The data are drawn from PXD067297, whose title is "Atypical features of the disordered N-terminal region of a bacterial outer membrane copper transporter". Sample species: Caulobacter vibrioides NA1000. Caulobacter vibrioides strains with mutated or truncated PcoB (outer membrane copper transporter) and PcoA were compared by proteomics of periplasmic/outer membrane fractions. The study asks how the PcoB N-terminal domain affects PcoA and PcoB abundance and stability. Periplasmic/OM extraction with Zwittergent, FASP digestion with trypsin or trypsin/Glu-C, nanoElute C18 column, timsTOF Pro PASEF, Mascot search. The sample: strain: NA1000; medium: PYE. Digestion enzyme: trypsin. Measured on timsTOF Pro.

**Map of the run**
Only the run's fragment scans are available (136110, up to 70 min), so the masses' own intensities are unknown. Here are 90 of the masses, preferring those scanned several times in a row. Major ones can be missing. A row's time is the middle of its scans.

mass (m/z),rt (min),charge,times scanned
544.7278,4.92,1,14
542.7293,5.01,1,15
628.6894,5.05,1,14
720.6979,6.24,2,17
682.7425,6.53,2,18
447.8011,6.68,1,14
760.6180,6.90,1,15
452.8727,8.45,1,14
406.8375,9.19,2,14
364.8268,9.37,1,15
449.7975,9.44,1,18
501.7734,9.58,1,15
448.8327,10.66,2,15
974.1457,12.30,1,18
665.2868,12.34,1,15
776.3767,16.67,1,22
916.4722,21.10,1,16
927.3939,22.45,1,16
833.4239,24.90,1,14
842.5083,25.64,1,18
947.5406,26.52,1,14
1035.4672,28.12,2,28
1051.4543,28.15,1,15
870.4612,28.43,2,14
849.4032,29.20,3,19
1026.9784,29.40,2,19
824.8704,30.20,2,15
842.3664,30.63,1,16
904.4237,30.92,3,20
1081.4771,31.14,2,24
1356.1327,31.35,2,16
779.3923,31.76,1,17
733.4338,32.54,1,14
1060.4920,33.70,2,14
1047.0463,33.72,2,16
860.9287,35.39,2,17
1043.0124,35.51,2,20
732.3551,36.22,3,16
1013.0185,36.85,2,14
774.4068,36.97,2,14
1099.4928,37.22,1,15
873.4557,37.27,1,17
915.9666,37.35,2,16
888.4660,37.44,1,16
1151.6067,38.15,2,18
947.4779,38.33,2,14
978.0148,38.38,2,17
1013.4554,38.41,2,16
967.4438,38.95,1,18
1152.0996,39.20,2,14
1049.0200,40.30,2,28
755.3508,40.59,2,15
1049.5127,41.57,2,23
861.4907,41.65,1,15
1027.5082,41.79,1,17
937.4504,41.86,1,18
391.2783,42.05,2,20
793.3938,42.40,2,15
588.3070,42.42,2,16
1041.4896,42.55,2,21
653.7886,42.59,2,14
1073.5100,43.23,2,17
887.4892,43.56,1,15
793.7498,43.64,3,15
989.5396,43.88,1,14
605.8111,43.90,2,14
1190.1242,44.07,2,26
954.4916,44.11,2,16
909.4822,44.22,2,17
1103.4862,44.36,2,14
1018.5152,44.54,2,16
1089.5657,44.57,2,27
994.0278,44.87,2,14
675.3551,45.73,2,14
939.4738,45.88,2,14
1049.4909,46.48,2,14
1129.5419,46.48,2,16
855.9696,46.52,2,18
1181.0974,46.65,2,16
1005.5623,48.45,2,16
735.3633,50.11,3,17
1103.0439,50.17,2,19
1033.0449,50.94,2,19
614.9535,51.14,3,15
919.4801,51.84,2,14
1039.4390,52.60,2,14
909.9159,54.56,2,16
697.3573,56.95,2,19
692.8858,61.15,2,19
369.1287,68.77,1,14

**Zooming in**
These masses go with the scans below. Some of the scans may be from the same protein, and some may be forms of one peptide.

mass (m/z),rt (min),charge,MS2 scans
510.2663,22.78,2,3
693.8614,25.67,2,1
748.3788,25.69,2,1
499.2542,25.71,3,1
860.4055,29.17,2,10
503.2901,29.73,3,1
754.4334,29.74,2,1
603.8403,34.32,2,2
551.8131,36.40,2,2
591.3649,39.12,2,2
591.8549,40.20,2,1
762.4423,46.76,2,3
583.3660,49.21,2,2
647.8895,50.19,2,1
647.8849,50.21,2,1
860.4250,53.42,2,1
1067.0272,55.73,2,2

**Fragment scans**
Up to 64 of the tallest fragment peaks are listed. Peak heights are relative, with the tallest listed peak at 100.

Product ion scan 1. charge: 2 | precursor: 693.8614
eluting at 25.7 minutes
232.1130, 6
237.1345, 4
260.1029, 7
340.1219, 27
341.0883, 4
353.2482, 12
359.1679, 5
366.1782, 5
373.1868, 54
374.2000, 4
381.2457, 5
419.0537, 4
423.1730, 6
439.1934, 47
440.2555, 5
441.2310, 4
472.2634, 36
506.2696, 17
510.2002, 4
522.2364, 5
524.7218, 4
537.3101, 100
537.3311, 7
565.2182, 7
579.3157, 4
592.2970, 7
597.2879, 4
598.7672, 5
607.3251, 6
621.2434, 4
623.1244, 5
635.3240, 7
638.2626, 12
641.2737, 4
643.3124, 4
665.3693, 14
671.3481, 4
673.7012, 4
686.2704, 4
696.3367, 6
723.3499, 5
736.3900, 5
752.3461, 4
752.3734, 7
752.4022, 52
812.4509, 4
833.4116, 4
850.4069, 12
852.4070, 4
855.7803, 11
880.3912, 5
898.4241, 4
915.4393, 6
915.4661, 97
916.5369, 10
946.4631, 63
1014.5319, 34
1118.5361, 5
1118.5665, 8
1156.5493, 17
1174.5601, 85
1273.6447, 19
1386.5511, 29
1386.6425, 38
Candidates, best first:
  IVC(cam)VYSQPPAPR (confidence 99%)
Ions assigned: 260.10 (internal-VC(cam)); 373.19 (b3+); 440.26 (y4+); 472.26 (b4+); 510.20 (internal-C(cam)VYS); 522.24 (internal-VC(cam)VY); 537.31 (y5+); 607.33 (a5+); 635.32 (b5+); 665.37 (y6+); 752.40 (y7+); 850.41 (b7+); 898.42 (y8-NH3+); 915.47 (y8+); 1014.53 (y9+); 1156.55 (y10-H2O+); 1174.56 (y10+); 1273.64 (y11+)

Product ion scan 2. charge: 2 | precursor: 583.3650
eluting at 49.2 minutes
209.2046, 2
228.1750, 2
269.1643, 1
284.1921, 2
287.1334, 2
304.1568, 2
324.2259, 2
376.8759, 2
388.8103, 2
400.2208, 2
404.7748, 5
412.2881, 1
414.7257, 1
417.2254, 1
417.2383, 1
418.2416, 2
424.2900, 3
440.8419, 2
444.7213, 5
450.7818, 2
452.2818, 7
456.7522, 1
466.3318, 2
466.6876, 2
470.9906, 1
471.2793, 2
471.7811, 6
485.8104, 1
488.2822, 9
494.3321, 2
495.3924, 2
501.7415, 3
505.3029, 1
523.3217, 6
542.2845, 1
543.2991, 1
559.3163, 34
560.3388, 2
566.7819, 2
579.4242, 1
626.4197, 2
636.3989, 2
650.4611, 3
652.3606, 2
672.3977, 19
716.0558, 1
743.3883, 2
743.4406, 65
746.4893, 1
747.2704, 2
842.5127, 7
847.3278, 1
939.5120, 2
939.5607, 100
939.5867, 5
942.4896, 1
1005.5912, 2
Candidates, best first:
  LLPVALAAIER (confidence 99%)
Ions assigned: 287.13 (y2-NH3+); 304.16 (y2+); 324.23 (b3+); 400.22 (y3-NH3+); 417.24 (y3+); 452.28 (internal-PVALA); 488.28 (y4+); 494.33 (b5+); 523.32 (internal-PVALAA); 542.28 (y5-NH3+); 559.32 (y5+); 672.40 (y6+); 743.44 (y7+); 842.51 (y8+); 939.56 (y9+)

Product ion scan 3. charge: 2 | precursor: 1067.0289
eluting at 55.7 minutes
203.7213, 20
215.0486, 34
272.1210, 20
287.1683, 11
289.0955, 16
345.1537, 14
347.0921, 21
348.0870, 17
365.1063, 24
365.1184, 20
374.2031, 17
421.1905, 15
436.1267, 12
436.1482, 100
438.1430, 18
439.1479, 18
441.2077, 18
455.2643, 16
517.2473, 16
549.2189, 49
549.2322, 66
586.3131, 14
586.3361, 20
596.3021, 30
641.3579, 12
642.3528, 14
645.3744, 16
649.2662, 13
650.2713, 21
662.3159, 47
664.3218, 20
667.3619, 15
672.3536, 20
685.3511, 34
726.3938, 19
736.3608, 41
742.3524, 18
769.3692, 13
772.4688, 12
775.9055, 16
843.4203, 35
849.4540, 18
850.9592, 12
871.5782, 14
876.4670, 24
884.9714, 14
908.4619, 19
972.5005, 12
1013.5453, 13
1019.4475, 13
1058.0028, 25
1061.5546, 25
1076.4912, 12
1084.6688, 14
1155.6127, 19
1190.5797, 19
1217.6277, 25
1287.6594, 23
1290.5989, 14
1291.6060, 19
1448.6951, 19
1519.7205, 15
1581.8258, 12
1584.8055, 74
Candidates, best first:
  VEAASGVAGTTLDDALLIAC(cam)GE (confidence 90%)
Ions assigned: 272.12 (internal-EAA); 289.10 (internal-AC(cam)G); 436.15 (y4+); 549.23 (y5+); 596.30 (b7-H2O+); 662.32 (y6+); 685.35 (b8+); 843.42 (b10+); 1058.00 (p-H2O++); 1076.49 (y10+); 1448.70 (y14+); 1519.72 (y15+); 1584.81 (b17+)

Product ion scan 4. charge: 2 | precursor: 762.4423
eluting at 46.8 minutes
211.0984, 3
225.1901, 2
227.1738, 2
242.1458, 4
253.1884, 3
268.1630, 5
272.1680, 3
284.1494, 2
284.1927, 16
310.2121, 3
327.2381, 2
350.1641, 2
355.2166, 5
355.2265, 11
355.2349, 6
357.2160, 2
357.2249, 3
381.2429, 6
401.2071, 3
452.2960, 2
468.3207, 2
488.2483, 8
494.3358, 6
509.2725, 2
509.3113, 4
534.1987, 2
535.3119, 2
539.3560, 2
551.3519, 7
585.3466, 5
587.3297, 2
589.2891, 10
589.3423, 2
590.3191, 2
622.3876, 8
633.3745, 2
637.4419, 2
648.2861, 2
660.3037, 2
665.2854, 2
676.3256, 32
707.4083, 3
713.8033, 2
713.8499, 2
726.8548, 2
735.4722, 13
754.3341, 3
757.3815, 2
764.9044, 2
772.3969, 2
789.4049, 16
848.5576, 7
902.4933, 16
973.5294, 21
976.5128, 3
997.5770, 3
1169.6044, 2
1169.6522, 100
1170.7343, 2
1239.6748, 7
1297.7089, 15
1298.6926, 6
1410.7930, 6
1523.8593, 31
Candidates, best first:
  LIGAPVALLSTSPER (confidence 99%)
Ions assigned: 227.17 (b2+); 268.16 (internal-APV); 284.19 (b3+); 327.24 (a4+); 355.23 (b4+); 401.21 (y3+); 488.25 (y4+); 494.34 (internal-PVALL); 551.35 (b6+); 589.29 (y5+); 622.39 (b7+); 676.33 (y6+); 735.47 (b8+); 789.40 (y7+); 848.56 (b9+); 902.49 (y8+); 973.53 (y9+); 1169.65 (y11+); 1297.71 (y13+); 1410.79 (y14+)

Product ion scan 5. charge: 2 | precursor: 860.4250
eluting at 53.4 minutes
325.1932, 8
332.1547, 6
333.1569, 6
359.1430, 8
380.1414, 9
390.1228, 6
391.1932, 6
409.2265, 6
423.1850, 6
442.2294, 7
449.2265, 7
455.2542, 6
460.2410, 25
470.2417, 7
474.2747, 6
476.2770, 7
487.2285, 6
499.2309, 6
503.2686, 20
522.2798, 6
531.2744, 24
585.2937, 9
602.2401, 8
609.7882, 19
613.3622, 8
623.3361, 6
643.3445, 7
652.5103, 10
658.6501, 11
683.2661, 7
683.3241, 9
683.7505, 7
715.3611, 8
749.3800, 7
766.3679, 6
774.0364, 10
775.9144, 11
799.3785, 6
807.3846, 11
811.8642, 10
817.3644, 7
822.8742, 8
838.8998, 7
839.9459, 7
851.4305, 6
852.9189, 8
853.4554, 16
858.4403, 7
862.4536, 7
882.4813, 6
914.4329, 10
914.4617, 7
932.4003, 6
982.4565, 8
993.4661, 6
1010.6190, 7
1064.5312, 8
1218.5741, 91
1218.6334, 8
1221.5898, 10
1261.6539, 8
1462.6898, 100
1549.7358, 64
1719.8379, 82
Candidates, best first:
  GLSPFPGAWFEAPSEK (confidence 99%)
Ions assigned: 442.23 (y4-H2O+); 460.24 (y4+); 531.27 (y5+); 609.79 (y11++); 683.32 (y12++); 766.37 (y14-H2O++); 807.38 (y7+); 993.47 (y8+); 1218.57 (y11+); 1462.69 (y13+); 1549.74 (y14+); 1719.84 (p+)

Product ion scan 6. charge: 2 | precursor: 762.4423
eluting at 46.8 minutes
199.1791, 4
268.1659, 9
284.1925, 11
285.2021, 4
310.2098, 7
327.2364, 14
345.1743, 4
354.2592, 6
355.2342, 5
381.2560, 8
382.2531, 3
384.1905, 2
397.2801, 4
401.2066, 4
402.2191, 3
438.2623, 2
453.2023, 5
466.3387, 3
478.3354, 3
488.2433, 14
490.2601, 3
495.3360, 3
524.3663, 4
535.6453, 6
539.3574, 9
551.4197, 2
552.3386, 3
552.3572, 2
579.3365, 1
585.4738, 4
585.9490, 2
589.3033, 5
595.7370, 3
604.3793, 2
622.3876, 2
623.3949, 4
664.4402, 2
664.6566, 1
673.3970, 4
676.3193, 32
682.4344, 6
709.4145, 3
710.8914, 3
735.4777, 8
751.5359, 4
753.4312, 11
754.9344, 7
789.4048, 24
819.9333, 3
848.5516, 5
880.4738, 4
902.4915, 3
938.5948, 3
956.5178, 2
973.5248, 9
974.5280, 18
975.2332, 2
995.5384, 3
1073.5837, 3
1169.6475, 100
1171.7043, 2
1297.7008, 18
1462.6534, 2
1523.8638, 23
The same precursor as scan 4 and at about the same time. Shared peaks include that scan's y4+, y5+, y6+, y7+, y8+, y9+, y11+ and y13+.
Candidates, best first:
  LIGAPVALLSTSPER (confidence 99%)
Ions assigned: 199.18 (a2+); 268.17 (internal-APV); 284.19 (b3+); 327.24 (a4+); 355.23 (b4+); 384.19 (y3-NH3+); 397.28 (internal-VALL); 401.21 (y3+); 488.24 (y4+); 589.30 (y5+); 604.38 (b7-H2O+); 622.39 (b7+); 676.32 (y6+); 735.48 (b8+); 753.43 (p-H2O++); 789.40 (y7+); 848.55 (b9+); 902.49 (y8+); 956.52 (y9-NH3+); 973.52 (y9+); 1169.65 (y11+); 1297.70 (y13+); 1523.86 (p+)

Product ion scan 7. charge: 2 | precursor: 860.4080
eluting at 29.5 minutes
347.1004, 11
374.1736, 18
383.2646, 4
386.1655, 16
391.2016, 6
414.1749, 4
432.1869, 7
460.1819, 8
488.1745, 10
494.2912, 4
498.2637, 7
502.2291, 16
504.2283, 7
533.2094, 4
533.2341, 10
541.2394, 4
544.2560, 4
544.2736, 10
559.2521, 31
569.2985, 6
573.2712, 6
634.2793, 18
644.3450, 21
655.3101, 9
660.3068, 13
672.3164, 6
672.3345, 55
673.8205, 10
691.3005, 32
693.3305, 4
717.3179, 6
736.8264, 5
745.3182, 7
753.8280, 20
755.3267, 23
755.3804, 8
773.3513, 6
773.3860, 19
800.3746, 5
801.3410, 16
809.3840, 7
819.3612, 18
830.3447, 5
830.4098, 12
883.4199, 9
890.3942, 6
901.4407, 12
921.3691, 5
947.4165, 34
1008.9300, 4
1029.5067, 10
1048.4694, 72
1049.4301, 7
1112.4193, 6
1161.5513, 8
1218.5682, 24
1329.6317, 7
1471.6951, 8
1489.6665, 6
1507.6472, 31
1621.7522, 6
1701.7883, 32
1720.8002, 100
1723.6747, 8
Candidates, best first:
  (ac)-M(ox)ANVTVVGAQWGDEGK (confidence 40%)
Ions assigned: 691.30 (y6+); 755.38 (b7-H2O+); 773.39 (b7+); 801.34 (y7-H2O+); 819.36 (y7+); 830.41 (b8+); 883.42 (b9-H2O+); 890.39 (y8+); 901.44 (b9+); 947.42 (y9+); 1029.51 (b10+)

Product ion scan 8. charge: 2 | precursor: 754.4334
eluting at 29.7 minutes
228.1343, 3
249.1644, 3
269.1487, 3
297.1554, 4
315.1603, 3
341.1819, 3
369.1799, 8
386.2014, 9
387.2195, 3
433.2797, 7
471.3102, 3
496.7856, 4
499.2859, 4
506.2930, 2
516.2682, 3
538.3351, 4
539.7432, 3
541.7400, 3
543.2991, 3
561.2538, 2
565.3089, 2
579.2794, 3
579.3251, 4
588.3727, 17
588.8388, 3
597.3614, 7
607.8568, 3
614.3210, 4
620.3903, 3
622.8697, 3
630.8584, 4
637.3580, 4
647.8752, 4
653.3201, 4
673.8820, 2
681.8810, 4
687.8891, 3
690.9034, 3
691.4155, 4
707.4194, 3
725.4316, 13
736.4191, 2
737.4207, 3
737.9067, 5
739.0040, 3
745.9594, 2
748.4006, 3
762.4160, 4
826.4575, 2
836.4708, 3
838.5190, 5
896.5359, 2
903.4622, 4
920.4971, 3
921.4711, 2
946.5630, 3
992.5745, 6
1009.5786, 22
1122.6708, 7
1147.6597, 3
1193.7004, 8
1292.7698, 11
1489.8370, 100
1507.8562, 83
Candidates, best first:
  QSVAINGIHGVALTK (confidence 99%)
Ions assigned: 228.13 (internal-GVA); 297.16 (b3-H2O+); 369.18 (b4-NH3+); 386.20 (b4+); 496.79 (y10-NH3++); 499.29 (b5+); 565.31 (b12-H2O++); 588.37 (y6+); 588.84 (y12-NH3++); 597.36 (y12++); 630.86 (b13++); 653.32 (b7-NH3+); 707.42 (y7-H2O+); 725.43 (y7+); 838.52 (y8+); 903.46 (b9-NH3+); 920.50 (b9+); 1009.58 (y10+); 1122.67 (y11+); 1193.70 (y12+); 1292.77 (y13+); 1507.86 (p+)

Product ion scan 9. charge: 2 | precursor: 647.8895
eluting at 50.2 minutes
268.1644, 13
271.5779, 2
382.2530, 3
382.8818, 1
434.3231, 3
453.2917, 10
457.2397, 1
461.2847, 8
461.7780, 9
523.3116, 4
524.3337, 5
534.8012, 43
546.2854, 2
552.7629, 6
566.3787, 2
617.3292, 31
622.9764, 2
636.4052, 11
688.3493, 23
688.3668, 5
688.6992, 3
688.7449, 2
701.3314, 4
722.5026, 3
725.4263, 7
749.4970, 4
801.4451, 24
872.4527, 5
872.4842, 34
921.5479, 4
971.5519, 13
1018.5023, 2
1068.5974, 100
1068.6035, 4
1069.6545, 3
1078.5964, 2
Compared with scan 2, the neutral mass is about 129.05 Da heavier. Moved by the same mass: that scan's y3+ to 546.29 (y4+ here), y4+ to 617.33 (y5+ here), y5+ to 688.37 (y6+ here), y6+ to 801.45 (y7+ here), y7+ to 872.48 (y8+ here).
Candidates, best first:
  LLPVALAAIERE (confidence 99%)
Ions assigned: 268.16 (internal-PVA); 534.80 (y10++); 546.29 (y4+); 617.33 (y5+); 688.37 (y6+); 749.50 (b8+); 801.45 (y7+); 872.48 (y8+); 971.55 (y9+); 1068.60 (y10+)

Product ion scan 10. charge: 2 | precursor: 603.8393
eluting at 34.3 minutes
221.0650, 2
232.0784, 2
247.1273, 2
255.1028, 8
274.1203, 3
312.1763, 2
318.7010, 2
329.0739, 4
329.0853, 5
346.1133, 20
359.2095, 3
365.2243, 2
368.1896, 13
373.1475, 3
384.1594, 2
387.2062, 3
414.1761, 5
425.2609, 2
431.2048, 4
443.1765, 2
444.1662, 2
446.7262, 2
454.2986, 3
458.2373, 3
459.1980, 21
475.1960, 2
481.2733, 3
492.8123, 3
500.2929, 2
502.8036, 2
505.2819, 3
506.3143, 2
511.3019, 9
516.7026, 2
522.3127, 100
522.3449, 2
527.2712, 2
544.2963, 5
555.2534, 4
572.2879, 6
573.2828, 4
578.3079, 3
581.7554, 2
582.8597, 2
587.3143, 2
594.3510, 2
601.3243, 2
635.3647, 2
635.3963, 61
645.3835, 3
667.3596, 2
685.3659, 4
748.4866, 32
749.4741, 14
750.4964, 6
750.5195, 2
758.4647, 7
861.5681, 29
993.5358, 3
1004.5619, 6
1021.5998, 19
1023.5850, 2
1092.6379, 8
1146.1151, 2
Candidates, best first:
  NAC(cam)LILPLHR (confidence 99%)
Ions assigned: 274.12 (internal-C(cam)L); 312.18 (y2+); 329.09 (b3-NH3+); 346.11 (b3+); 387.21 (internal-C(cam)LI); 425.26 (y3+); 431.20 (a4+); 459.20 (b4+); 505.28 (y4-NH3+); 511.30 (y8++); 522.31 (y4+); 555.25 (b5-NH3+); 572.29 (b5+); 635.40 (y5+); 667.36 (b6-H2O+); 685.37 (b6+); 748.49 (y6+); 861.57 (y7+); 1004.56 (y8-NH3+); 1021.60 (y8+); 1092.64 (y9+)

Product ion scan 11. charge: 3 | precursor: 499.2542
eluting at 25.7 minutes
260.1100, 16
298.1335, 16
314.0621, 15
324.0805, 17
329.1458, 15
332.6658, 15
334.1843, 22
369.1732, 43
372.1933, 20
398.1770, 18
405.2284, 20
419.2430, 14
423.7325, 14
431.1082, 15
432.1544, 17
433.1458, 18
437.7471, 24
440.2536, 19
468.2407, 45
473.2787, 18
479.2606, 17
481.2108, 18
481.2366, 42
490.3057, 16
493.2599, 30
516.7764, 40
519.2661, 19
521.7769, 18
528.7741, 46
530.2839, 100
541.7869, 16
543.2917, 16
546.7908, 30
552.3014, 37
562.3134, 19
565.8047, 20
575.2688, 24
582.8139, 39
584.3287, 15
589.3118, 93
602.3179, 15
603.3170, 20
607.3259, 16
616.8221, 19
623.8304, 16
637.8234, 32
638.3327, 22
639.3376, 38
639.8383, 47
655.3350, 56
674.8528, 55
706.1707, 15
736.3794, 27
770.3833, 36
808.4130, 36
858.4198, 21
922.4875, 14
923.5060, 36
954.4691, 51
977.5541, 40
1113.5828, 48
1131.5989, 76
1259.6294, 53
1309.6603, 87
Candidates, best first:
  GQDLKPSPVHAFAE (confidence 99%)
Ions assigned: 493.26 (p-H2O+++); 521.78 (b10-NH3++); 530.28 (b10++); 541.79 (y10++); 565.80 (b11++); 589.31 (y11-H2O++); 639.34 (b6+); 674.85 (b13++); 770.38 (y7+); 922.49 (b9+); 954.47 (y9+); 1113.58 (b11-NH3+)

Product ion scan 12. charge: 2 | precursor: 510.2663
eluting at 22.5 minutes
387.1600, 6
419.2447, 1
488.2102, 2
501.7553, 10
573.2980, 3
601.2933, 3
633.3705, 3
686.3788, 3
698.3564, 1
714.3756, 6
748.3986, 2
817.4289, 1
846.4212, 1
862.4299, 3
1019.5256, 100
Candidates, best first:
  RDDTILMR (confidence 99%)
Ions assigned: 387.16 (b3+); 419.24 (y3+); 488.21 (b4+); 501.76 (p-NH3++); 573.30 (a5+); 601.29 (b5+); 633.37 (y5+); 686.38 (a6+); 714.38 (b6+); 748.40 (y6+); 1019.53 (p+)

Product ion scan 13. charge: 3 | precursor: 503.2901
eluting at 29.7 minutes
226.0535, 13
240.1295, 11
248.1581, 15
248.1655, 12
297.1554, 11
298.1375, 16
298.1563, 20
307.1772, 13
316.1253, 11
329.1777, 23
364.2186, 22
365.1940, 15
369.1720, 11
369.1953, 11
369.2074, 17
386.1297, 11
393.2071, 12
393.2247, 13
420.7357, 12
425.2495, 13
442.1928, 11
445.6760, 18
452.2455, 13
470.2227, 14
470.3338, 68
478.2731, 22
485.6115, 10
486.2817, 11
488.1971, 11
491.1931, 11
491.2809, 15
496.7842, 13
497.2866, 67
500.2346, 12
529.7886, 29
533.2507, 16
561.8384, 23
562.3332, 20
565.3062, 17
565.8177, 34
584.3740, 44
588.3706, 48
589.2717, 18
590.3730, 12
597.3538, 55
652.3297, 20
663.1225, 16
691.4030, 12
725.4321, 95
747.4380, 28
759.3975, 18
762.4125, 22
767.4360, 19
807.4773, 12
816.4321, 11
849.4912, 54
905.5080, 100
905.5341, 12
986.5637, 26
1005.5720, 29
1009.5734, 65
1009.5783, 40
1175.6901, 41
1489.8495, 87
The same neutral mass as scan 8, in a different charge state and at about the same time. The peaks in common include scan 8's y6+, y7+, y10+ and y12++.
Candidates, best first:
  QSVAINGIHGVALTK (confidence 90%)
Ions assigned: 248.16 (y2+); 297.16 (b3-H2O+); 298.14 (b3-NH3+); 365.19 (internal-GIHG); 369.17 (b4-NH3+); 496.78 (y10-NH3++); 497.29 (p-H2O+++); 529.79 (b11-H2O++); 561.84 (y11++); 565.31 (b12-H2O++); 588.37 (y6+); 597.35 (y12++); 725.43 (y7+); 1009.58 (y10+); 1175.69 (y12-H2O+)
Likely co-fragmented peptide: VGTYNPLLK/2 at m/z 502.79, with 470.33 (y4+); 584.37 (y5+); 747.44 (y6+); 905.51 (y8+)

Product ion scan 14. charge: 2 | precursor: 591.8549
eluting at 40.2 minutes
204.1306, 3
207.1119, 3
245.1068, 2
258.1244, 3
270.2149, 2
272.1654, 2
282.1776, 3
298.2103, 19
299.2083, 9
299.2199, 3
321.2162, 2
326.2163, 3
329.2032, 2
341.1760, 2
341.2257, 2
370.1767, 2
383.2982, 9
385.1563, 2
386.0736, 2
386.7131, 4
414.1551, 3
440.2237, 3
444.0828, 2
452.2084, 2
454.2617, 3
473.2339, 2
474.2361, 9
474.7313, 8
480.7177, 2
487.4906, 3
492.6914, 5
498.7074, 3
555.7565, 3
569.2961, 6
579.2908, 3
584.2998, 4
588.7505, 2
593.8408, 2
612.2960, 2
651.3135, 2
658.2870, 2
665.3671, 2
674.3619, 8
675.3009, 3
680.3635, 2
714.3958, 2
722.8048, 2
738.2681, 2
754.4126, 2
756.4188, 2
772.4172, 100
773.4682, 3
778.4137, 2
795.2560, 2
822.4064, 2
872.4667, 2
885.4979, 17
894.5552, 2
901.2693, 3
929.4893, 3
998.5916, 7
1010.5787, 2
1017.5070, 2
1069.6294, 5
Candidates, best first:
  LALLPSGVVQ(deam)GK (confidence 65%)
Ions assigned: 204.13 (y2+); 270.21 (a3+); 298.21 (b3+); 386.71 (y8++); 754.41 (y8-H2O+); 772.42 (y8+); 885.50 (y9+); 998.59 (y10+); 1069.63 (y11+)

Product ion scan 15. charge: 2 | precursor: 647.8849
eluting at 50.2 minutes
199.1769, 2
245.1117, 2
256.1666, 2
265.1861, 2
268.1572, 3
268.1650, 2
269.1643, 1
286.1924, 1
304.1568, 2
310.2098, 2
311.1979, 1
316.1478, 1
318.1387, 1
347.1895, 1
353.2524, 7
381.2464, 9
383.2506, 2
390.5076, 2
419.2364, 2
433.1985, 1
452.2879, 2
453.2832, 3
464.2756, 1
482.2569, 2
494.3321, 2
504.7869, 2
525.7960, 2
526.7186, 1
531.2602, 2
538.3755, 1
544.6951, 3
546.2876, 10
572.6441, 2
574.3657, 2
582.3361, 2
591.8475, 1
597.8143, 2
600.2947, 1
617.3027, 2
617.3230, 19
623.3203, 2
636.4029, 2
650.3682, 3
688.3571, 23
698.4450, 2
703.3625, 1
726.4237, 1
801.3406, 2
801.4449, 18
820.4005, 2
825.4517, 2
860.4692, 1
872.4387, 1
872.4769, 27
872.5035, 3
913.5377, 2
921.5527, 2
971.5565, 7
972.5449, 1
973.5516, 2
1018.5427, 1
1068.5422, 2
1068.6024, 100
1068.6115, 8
The same precursor as scan 9 and at about the same time. Shared peaks include that scan's y4+, y5+, y6+, y7+, y8+, y9+ and y10+.
Candidates, best first:
  LLPVALAAIERE (confidence 99%)
Ions assigned: 199.18 (a2+); 256.17 (internal-ALA); 268.17 (internal-PVA); 304.16 (y2+); 310.21 (internal-LPV); 381.25 (internal-LPVA); 433.20 (y3+); 452.29 (internal-PVALA); 494.33 (b5+); 525.80 (y10-H2O++); 546.29 (y4+); 574.37 (b11++); 582.34 (y11-H2O++); 600.29 (y5-NH3+); 617.32 (y5+); 688.36 (y6+); 801.44 (y7+); 872.48 (y8+); 971.56 (y9+); 1068.60 (y10+)

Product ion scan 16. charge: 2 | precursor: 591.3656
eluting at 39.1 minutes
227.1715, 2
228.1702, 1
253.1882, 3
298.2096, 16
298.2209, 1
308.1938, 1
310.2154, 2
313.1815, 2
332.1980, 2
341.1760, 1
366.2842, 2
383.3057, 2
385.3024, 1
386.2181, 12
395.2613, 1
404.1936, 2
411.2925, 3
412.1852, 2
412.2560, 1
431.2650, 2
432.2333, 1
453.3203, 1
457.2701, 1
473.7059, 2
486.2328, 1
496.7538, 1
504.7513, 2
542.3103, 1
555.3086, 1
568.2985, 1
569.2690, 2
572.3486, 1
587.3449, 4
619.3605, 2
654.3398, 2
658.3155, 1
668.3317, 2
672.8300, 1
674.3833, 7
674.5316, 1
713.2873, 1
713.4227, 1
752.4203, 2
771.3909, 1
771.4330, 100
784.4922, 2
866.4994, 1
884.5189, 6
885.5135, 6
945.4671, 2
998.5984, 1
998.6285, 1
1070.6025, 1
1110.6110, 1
Candidates, best first:
  LALLPSGVVQGK (confidence 99%)
Ions assigned: 298.21 (b3+); 332.20 (y3+); 386.22 (y8++); 395.26 (internal-ALLP); 411.29 (b4+); 431.27 (y4+); 587.34 (y6+); 674.38 (y7+); 771.43 (y8+); 866.50 (y9-H2O+); 884.52 (y9+)

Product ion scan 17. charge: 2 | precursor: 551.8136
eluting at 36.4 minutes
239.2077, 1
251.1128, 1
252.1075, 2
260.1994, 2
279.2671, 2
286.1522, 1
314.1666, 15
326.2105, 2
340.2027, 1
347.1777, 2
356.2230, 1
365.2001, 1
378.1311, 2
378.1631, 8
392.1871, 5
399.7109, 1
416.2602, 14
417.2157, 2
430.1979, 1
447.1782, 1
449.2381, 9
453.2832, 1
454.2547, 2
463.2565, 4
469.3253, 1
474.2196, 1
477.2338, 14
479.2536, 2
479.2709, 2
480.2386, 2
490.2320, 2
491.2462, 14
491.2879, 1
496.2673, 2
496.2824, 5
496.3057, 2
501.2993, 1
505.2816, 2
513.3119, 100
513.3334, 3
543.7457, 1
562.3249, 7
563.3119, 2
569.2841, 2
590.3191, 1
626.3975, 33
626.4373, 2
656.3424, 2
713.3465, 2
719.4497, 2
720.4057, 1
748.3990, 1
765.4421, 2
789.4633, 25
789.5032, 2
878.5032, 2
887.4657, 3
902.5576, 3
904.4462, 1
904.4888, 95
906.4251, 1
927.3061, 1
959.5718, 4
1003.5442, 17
Candidates, best first:
  VVDYLPAGLR (confidence 99%)
Ions assigned: 314.17 (b3+); 378.16 (internal-VDY); 416.26 (y4+); 449.24 (a4+); 477.23 (b4+); 491.25 (internal-VDYL); 496.28 (y5-NH3+); 513.31 (y5+); 562.32 (a5+); 590.32 (b5+); 626.40 (y6+); 789.46 (y7+); 887.47 (y8-NH3+); 904.49 (y8+); 1003.54 (y9+)

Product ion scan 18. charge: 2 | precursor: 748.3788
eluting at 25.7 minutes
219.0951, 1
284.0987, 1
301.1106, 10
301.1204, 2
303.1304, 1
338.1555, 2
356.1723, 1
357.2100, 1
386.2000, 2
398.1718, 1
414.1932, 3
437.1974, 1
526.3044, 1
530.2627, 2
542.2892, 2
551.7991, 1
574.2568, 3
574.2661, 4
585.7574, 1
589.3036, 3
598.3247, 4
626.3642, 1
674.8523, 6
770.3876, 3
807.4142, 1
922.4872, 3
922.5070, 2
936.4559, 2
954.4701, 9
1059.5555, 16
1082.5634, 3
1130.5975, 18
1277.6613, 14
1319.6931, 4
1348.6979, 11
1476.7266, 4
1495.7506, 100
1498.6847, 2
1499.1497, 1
Same neutral mass as scan 11, at another charge and at about the same time. Shared peaks include that scan's b9+, b13++, y7+ and y9+.
Candidates, best first:
  GQDLKPSPVHAFAE (confidence 99%)
Ions assigned: 219.10 (y2+); 301.11 (b3+); 356.17 (internal-HAF); 357.21 (internal-DLK); 386.20 (a4+); 414.19 (b4+); 437.20 (y4+); 542.29 (b5+); 574.27 (y5+); 589.30 (internal-PSPVHA); 598.32 (y11++); 674.85 (b13++); 770.39 (y7+); 922.51 (b9+); 936.46 (y9-H2O+); 954.47 (y9+); 1059.56 (b10+); 1082.56 (y10+); 1130.60 (b11+); 1277.66 (b12+); 1348.70 (b13+); 1495.75 (p+)

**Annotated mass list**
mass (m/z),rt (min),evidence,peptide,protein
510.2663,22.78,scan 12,RDDTILMR,purA
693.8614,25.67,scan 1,IVC(cam)VYSQPPAPR,fmt
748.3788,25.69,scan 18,GQDLKPSPVHAFAE,fmt
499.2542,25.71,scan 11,GQDLKPSPVHAFAE,fmt
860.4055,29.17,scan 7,(ac)-M(ox)ANVTVVGAQWGDEGK (only a guess),"purA, if the peptide is right"
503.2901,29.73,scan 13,QSVAINGIHGVALTK,purA
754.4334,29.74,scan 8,QSVAINGIHGVALTK,purA
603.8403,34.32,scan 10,NAC(cam)LILPLHR,purA
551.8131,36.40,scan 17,VVDYLPAGLR,purA
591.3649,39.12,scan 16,LALLPSGVVQGK,purA
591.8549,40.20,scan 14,LALLPSGVVQ(deam)GK (uncertain),"purA, if the peptide is right"
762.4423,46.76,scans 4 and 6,LIGAPVALLSTSPER,purA
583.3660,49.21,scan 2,LLPVALAAIER,fmt
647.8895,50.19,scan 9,LLPVALAAIERE,fmt
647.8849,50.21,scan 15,LLPVALAAIERE,fmt
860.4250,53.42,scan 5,GLSPFPGAWFEAPSEK,fmt
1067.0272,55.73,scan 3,VEAASGVAGTTLDDALLIAC(cam)GE,fmt

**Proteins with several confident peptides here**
- Scans 1, 2, 3, 5, 9, 11, 15 and 18: 6 peptides of Methionyl-tRNA formyltransferase (fmt, B8GYF1). These scans cover residues 26-37, 40-53, 175-186, 226-241 and 253-274 of its 308 residues.
- Scans 4, 6, 8, 10, 12, 13, 16 and 17: 6 peptides of Adenylosuccinate synthetase (purA, B8H3C9). These scans cover residues 52-63, 102-111, 315-329, 351-360 and 402-423 of its 428 residues. Scans 7 and 14 may belong here too.